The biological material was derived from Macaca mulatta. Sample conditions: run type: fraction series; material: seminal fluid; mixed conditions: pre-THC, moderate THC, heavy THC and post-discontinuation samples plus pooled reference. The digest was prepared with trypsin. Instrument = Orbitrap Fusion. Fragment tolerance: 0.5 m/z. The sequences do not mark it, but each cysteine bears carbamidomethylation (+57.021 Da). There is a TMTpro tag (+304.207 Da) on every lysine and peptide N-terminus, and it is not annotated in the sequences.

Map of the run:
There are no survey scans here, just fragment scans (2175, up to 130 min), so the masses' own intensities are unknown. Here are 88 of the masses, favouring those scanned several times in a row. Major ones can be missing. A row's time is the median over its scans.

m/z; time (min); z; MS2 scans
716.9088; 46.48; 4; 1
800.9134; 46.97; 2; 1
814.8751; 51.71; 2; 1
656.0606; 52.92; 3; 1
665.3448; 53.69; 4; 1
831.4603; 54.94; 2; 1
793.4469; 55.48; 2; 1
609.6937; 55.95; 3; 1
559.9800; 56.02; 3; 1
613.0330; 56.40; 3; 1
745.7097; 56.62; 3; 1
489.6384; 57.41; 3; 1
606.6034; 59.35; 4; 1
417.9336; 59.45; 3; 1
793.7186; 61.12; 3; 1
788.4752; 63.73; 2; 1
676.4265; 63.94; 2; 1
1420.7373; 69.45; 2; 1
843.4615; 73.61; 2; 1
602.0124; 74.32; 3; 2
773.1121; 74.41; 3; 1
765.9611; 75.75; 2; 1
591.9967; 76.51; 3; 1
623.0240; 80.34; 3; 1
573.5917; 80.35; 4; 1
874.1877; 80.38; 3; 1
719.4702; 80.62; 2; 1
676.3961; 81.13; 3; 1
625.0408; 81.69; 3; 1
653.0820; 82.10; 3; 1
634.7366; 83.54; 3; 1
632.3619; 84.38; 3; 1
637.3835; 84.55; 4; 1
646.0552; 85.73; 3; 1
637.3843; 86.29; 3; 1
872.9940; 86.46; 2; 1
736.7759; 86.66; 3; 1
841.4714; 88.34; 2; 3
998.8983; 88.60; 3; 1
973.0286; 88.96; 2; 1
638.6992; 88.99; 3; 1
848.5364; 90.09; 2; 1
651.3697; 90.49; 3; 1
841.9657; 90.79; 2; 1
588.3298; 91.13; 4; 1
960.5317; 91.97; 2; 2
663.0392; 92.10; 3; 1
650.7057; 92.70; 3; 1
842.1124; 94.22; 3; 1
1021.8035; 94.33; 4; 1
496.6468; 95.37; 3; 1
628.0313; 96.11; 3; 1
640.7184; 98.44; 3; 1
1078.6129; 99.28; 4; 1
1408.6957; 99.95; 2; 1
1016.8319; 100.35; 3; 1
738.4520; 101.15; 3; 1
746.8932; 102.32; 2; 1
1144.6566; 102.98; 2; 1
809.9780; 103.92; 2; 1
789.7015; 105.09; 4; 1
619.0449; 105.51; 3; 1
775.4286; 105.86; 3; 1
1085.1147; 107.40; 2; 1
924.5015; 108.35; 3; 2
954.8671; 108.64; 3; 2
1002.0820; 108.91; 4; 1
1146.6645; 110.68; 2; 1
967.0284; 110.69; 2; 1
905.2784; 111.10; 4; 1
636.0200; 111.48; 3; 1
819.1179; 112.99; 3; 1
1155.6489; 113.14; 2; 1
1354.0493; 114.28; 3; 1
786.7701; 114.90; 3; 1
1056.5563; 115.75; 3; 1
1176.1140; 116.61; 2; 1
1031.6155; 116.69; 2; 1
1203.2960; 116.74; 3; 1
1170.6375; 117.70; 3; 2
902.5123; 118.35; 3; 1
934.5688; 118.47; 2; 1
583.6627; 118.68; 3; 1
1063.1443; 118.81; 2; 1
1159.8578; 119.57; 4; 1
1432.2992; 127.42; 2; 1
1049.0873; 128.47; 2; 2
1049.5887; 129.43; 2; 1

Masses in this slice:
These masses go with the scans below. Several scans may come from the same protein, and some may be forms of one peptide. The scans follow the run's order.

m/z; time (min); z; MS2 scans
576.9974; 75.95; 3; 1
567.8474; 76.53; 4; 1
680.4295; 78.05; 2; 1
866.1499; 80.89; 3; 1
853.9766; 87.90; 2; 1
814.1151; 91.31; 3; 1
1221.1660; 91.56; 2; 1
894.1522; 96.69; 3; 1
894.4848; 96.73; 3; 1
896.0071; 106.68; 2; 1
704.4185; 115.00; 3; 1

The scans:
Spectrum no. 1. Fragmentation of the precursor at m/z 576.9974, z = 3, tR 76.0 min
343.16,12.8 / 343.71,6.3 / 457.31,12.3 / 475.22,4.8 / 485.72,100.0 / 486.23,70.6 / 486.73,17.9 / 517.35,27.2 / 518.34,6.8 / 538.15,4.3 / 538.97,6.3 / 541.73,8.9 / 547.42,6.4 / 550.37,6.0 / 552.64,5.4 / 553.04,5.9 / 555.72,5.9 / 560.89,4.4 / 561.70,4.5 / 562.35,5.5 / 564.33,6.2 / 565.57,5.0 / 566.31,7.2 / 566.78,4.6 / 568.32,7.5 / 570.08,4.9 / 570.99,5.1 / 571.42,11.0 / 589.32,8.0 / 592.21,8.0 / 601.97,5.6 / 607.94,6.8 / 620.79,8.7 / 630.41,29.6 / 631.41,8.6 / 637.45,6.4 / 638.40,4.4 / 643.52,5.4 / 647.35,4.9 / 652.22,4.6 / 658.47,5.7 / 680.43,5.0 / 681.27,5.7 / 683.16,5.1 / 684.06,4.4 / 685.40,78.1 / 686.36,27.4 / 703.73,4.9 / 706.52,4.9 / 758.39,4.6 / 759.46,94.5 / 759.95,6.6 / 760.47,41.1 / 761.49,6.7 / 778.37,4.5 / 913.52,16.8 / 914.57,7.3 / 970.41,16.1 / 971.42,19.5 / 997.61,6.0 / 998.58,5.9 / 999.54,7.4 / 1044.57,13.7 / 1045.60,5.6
Identified fragments:
- y5²⁺, 343.16
- b6²⁺, 457.31
- y3, 475.22
- y8²⁺, 485.72
- b2, 517.35
- b2 13C, 518.34
- y9-NH3²⁺ or y9-H2O²⁺, 541.73
- y9²⁺, 550.37
- b8²⁺, 571.42
- b3, 630.41
- b3 13C, 631.41
- y5, 685.40
- y5 13C, 686.36
- b4, 759.46
- b6, 913.52
- b6 13C, 914.57
- y8, 970.41
- b7, 1044.57
- b7 13C, 1045.60
Proposed sequence: VIIEPGMPLYHR [99%]

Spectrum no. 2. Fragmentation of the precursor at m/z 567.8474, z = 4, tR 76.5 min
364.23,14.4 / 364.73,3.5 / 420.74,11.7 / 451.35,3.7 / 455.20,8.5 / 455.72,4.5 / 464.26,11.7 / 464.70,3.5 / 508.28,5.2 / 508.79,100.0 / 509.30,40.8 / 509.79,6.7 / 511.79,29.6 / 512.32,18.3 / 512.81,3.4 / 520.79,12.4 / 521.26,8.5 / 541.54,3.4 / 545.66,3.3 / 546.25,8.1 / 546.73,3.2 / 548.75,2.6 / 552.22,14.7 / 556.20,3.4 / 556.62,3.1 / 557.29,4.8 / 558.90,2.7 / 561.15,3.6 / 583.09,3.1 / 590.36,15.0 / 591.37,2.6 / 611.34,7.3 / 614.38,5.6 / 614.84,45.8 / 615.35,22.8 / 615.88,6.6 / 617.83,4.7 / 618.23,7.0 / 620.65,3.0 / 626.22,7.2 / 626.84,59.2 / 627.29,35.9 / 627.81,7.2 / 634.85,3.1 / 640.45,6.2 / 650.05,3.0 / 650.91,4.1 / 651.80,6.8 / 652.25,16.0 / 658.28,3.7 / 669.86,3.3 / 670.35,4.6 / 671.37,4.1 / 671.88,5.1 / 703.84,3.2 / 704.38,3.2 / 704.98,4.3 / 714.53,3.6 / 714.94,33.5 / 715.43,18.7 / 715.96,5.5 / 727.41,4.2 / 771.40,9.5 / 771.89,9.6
Identified fragments:
- b4²⁺, 364.23
- b5²⁺, 420.74
- b6²⁺, 464.26
- y6²⁺ or y11-H2O³⁺, 508.79
- b7-H2O²⁺, 511.79
- b7²⁺, 520.79
- b3, 590.36
- b3 13C, 591.37
- y8²⁺, 614.84
- b9²⁺, 626.84
- y10²⁺, 714.94
- b4, 727.41
- y11²⁺, 771.89
Proposed sequence: TLAHLSLPDPQALKR [90%]

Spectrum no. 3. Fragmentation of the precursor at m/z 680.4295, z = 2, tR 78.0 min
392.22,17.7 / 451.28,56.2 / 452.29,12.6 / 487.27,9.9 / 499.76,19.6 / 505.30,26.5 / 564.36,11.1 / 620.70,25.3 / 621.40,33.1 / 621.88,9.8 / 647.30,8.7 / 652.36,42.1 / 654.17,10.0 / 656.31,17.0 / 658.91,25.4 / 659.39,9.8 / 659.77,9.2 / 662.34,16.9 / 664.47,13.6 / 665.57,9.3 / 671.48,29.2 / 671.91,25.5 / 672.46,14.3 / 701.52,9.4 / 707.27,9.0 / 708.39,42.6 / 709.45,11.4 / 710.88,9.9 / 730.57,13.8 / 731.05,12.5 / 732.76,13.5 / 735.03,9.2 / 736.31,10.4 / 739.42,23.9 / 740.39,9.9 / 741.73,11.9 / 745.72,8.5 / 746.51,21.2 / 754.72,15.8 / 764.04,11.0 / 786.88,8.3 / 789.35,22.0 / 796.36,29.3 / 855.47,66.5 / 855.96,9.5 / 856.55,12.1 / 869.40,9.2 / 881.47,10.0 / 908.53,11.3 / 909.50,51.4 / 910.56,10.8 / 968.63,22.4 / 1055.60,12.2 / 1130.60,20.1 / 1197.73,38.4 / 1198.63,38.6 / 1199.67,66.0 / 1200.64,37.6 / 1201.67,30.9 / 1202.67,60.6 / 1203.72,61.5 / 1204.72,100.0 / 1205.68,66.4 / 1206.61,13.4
Identified fragments:
- b1, 392.22
- y1, 451.28
- y1 13C, 452.29
- b2-H2O, 487.27
- b2, 505.30
- y2, 564.36
- y3, 621.40
- b3, 652.36
- parent-H2O²⁺, 671.48
- y4, 708.39
- y4 13C, 709.45
- b4, 739.42
- b4 13C, 740.39
- b5, 796.36
- y5, 855.47
- b6, 909.50
- b6 13C, 910.56
- y6, 968.63
Proposed sequence: SIFSGIK [95%]

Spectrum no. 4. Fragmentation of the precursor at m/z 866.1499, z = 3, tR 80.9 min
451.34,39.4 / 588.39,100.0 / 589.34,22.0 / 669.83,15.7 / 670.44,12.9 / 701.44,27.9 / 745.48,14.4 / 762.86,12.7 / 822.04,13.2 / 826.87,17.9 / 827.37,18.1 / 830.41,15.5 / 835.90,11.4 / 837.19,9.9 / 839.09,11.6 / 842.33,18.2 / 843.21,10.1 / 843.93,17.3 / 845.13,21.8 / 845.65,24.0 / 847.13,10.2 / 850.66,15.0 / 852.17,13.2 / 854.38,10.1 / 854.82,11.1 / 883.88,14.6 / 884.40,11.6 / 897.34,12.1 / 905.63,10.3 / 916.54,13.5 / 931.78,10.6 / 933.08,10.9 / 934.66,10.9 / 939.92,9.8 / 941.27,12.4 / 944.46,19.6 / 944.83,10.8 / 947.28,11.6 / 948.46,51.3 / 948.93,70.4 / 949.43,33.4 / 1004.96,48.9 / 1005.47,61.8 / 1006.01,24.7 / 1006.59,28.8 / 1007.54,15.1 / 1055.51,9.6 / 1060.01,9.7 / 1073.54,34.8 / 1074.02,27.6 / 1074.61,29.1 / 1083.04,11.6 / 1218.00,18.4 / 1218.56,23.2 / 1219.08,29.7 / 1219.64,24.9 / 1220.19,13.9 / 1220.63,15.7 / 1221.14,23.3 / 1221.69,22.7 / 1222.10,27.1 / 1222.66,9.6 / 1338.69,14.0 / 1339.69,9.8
Identified fragments:
- y1, 451.34
- y2, 588.39
- y2 13C, 589.34
- b9²⁺, 669.83
- y3, 701.44
- y9²⁺, 745.48
- b10²⁺, 762.86
- b11²⁺, 826.87
- y4, 830.41
- b12²⁺, 883.88
- y5, 944.46
- b13²⁺, 948.93
- b14²⁺, 1005.47
- y6-NH3, 1055.51
- b15²⁺, 1073.54
- b9, 1338.69
- b9 13C, 1339.69
Proposed sequence: RGYVLITCAWQNEIHK [99%]

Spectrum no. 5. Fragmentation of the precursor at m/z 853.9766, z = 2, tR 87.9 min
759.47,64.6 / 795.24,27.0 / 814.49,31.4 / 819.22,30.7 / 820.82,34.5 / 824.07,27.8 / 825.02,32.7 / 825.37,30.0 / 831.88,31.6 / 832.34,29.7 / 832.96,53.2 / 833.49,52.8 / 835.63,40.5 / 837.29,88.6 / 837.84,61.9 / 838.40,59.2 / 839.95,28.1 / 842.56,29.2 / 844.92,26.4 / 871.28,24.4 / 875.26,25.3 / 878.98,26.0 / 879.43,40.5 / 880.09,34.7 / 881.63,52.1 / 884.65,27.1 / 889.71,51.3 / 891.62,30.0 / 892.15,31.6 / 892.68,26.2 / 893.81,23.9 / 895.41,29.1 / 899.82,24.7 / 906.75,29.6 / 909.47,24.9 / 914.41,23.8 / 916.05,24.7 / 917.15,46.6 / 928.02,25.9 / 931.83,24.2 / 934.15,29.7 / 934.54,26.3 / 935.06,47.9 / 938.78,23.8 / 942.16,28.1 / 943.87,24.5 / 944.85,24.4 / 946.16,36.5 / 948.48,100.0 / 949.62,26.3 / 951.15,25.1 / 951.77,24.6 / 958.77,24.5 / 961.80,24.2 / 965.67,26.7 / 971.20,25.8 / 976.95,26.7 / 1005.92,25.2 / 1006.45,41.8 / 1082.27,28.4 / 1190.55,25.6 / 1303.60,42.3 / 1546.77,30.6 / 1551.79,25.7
Identified fragments:
- b4, 759.47
- parent-H2O²⁺, 844.92
- b6-H2O, 895.41
- y8, 948.48
- y8 13C, 949.62
- y10, 1190.55
- y11, 1303.60
Proposed sequence: VIIEPGMPLYDR [90%]

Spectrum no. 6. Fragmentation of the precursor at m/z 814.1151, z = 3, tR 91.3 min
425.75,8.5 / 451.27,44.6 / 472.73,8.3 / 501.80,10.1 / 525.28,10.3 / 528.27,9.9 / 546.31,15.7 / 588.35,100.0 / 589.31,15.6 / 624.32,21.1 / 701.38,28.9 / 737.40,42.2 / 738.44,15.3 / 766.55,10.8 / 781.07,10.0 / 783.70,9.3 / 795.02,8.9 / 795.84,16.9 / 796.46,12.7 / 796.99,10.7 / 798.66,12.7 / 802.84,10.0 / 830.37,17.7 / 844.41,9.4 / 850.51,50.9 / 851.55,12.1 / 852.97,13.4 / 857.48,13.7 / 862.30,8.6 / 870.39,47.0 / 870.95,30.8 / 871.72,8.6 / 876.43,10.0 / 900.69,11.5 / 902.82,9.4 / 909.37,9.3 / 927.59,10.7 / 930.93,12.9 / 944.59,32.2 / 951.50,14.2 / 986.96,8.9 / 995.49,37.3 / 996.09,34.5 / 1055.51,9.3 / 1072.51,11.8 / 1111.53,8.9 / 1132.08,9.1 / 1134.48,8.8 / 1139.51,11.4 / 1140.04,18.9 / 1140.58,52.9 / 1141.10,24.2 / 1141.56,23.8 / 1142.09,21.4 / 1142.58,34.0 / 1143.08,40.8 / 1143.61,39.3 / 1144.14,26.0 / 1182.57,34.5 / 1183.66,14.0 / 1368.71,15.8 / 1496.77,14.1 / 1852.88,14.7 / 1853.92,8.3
Compared with scan 4, this peptide measures about 156.10 Da lighter. The peaks in common include scan 4's y1, y2, y3, y4 and y5. Shifted by that mass, divided by the ion's charge: that scan's b9 to 1182.57 (b8 here), b13²⁺ to 870.39 (b12²⁺ here), b15²⁺ to 995.49 (b14²⁺ here).
Identified fragments:
- b5²⁺, 425.75
- y1, 451.27
- y5²⁺, 472.73
- b2, 525.28
- y2, 588.35
- y2 13C, 589.31
- b3, 624.32
- y3, 701.38
- b4, 737.40
- b4 13C, 738.44
- y10²⁺, 795.84
- y4, 830.37
- b5, 850.51
- b5 13C, 851.55
- b12²⁺, 870.39
- y12²⁺, 909.37
- y5, 944.59
- b6, 951.50
- b14-NH3²⁺ or b14-H2O²⁺, 986.96
- b14²⁺, 995.49
- y6-NH3, 1055.51
- y6, 1072.51
- b7, 1111.53
- b8, 1182.57
- b8 13C, 1183.66
- b9, 1368.71
- b10, 1496.77
- b13, 1852.88
- b13 13C, 1853.92
Proposed sequence: GYVLITCAWQNEIHK [99%]

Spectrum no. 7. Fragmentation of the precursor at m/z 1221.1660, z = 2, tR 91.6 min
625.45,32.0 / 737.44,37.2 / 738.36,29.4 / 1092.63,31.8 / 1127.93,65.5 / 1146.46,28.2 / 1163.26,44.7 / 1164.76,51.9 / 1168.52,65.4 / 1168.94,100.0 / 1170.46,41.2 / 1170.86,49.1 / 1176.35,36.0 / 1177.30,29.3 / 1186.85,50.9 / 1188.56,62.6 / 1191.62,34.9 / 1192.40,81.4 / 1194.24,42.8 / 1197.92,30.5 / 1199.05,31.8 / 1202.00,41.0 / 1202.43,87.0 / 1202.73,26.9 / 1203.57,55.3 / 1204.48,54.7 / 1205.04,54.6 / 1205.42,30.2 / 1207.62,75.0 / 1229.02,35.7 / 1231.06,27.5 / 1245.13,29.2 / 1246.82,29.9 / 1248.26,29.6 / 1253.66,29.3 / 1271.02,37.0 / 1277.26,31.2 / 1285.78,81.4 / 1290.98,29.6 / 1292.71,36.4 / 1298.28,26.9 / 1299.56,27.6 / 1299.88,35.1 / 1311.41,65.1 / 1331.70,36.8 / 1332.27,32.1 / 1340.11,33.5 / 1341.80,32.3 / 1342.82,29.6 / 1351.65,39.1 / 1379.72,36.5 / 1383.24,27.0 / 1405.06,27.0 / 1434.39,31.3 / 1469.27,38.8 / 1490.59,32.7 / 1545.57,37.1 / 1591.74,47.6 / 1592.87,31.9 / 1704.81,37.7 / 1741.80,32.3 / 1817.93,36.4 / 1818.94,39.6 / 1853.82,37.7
Identified fragments:
- b4, 737.44
- y9, 1490.59
- y10, 1591.74
- y10 13C, 1592.87
- y11, 1704.81
- y12, 1817.93
- y12 13C, 1818.94
- b13, 1853.82
Proposed sequence: GYVLITCAWQ(deam)NEIHK [25%]; GYVLITCAWQN(deam)EIHK [10%]; other [65%]
Positional isomers that this scan does not fully resolve.

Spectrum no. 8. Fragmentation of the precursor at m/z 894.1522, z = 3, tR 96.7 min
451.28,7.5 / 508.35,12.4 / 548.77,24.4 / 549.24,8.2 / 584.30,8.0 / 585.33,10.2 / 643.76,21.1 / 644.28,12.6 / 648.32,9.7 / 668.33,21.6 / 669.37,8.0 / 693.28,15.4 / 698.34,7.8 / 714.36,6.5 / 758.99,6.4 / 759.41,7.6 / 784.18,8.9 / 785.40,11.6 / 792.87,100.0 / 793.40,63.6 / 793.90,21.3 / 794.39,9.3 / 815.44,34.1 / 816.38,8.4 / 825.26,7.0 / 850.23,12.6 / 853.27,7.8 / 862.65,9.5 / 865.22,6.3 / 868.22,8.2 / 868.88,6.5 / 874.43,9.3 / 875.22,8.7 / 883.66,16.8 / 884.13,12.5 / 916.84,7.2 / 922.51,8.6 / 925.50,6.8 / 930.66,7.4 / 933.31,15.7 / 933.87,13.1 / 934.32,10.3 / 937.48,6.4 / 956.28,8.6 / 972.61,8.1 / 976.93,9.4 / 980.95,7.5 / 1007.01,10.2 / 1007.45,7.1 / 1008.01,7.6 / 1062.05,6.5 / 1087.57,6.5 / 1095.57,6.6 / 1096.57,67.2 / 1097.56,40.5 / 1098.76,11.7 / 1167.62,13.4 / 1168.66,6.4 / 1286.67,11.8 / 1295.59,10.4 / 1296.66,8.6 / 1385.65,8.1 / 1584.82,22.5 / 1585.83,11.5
Identified fragments:
- y1, 451.28
- y2, 508.35
- y7²⁺, 548.77
- y8²⁺, 584.30
- b10²⁺, 643.76
- y9²⁺, 648.32
- y3, 668.33
- y3 13C, 669.37
- b11²⁺, 693.28
- y10²⁺, 698.34
- b3, 714.36
- b4, 785.40
- b13²⁺, 792.87
- y4, 815.44
- y4 13C, 816.38
- b16²⁺, 933.87
- b17²⁺, 1007.01
- y7, 1096.57
- y7 13C, 1097.56
- y8, 1167.62
- y8 13C, 1168.66
- b10, 1286.67
- y9, 1295.59
- y9 13C, 1296.66
- b11, 1385.65
- b13, 1584.82
- b13 13C, 1585.83
Proposed sequence: FVYAGSNSGVVQAPLAFCGK [99%]

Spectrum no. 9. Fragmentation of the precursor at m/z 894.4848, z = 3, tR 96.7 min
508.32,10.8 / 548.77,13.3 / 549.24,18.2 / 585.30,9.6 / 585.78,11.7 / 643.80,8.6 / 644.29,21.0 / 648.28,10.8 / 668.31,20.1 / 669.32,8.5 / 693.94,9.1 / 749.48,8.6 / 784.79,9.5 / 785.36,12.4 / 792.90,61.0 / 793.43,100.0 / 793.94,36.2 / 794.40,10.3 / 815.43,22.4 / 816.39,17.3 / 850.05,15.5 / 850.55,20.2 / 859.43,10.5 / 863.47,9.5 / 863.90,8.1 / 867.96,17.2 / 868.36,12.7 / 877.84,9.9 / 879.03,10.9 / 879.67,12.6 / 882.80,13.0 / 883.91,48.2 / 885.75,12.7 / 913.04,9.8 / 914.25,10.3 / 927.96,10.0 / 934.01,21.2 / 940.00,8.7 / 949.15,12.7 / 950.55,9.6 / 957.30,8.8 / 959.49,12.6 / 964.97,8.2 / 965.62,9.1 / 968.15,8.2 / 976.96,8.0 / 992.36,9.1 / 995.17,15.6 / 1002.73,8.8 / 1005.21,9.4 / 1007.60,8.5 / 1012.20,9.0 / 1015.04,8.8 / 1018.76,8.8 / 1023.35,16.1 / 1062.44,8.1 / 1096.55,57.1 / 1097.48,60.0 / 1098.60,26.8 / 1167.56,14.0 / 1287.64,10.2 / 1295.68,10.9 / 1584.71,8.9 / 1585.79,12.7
Compared with scan 8, the neutral mass is about 1.00 Da heavier. Recurring here: that scan's y2, y3, y4, y7, y7²⁺, y8, y9 and y9²⁺.
Identified fragments:
- y2, 508.32
- y7²⁺, 548.77
- b10²⁺, 644.29
- y9²⁺, 648.28
- y3, 668.31
- y3 13C, 669.32
- b11²⁺, 693.94
- b4, 785.36
- b13²⁺, 793.43
- y4, 815.43
- b16²⁺, 934.01
- y16²⁺, 949.15
- b17²⁺, 1007.60
- y7, 1096.55
- y8, 1167.56
- b10, 1287.64
- y9, 1295.68
- b13, 1585.79
Proposed sequence: FVYAGSN(deam)SGVVQAPLAFCGK [80%]; other [20%]

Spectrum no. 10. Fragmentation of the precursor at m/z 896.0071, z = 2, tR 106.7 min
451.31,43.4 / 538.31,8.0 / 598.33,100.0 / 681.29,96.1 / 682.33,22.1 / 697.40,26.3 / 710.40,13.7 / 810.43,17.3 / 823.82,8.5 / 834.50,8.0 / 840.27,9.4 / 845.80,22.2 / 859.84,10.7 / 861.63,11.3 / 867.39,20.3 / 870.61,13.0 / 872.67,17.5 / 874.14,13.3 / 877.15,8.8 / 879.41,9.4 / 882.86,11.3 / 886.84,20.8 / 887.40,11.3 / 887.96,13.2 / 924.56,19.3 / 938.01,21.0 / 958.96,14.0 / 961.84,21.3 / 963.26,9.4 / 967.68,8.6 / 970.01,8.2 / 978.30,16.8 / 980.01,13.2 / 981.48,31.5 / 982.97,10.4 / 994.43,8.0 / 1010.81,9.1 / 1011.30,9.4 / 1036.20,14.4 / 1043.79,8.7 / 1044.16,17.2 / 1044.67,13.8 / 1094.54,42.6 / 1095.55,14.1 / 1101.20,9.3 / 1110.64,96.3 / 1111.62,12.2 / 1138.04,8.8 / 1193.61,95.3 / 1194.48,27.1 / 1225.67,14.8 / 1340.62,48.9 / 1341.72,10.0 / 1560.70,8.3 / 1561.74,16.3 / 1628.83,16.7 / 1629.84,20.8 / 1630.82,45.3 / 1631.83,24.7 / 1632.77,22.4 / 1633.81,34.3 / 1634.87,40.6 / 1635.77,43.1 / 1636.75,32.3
Identified fragments:
- y1, 451.31
- a3, 538.31
- y2, 598.33
- b4, 681.29
- b4 13C, 682.33
- y3, 697.40
- y4, 810.43
- b5, 867.39
- parent-H2O²⁺, 886.84
- y5, 924.56
- b6, 981.48
- b7, 1094.54
- b7 13C, 1095.55
- y6, 1110.64
- y6 13C, 1111.62
- b8, 1193.61
- b8 13C, 1194.48
- y7, 1225.67
- b9, 1340.62
- b9 13C, 1341.72
Proposed sequence: GGFDWNLVFK [99%]

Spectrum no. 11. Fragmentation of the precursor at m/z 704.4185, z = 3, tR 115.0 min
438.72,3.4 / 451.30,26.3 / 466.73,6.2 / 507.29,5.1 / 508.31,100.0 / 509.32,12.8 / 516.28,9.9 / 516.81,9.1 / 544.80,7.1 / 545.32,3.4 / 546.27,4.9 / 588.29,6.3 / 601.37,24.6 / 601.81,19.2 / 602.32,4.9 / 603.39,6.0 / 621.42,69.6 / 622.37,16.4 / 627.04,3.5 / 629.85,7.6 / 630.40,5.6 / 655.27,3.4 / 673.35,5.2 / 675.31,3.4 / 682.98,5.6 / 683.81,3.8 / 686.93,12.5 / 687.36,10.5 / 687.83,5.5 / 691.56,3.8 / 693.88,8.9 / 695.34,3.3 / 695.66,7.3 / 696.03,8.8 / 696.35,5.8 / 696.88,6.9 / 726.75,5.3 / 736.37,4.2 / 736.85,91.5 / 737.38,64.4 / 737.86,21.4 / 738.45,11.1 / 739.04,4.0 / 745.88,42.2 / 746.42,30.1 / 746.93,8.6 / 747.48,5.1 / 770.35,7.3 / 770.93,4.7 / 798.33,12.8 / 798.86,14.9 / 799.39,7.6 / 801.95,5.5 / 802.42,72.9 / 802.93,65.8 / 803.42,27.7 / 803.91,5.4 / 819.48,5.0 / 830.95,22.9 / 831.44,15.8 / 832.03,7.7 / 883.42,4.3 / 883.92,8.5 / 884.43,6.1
Identified fragments:
- y1, 451.30
- y2, 508.31
- y2 13C, 509.32
- y3, 621.42
- y3 13C, 622.37
- b11-H2O²⁺ or y11-H2O²⁺, 687.36
- b12-H2O²⁺, 736.85
- b12²⁺, 745.88
- b13²⁺, 802.42
- b5, 819.48
- b14²⁺, 830.95
Proposed sequence: VGQMVLSGVDTVLGK [90%]

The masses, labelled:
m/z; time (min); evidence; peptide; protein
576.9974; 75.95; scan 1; VIIEPGMPLYHR; RNASE9
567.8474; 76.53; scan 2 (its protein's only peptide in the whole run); TLAHLSLPDPQALKR; GRN (rests on one peptide)
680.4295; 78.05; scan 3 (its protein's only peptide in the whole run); SIFSGIK; LIPI (rests on one peptide)
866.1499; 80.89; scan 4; RGYVLITCAWQNEIHK; RNASE9
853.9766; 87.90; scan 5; VIIEPGMPLYDR; a variant or close relative of RNASE9
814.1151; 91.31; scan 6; GYVLITCAWQNEIHK; RNASE9
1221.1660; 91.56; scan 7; GYVLITCAWQ(deam)NEIHK (only a guess); RNASE9, if the peptide is right
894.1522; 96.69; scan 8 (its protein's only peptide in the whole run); FVYAGSNSGVVQAPLAFCGK; SEMA4D (rests on one peptide)
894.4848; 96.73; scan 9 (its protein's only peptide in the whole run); FVYAGSN(deam)SGVVQAPLAFCGK (uncertain); SEMA4D, if the peptide is right (rests on one peptide)
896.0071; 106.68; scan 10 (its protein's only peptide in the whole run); GGFDWNLVFK; GALNT2 (rests on one peptide)
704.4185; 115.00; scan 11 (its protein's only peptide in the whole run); VGQMVLSGVDTVLGK; PLIN3 (rests on one peptide)

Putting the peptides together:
- Scans 1, 4, 5 and 6: 4 peptides of Inactive ribonuclease-like protein 9 (RNASE9, Q7YRH3) or of its close relatives. Scan 7 may belong here too.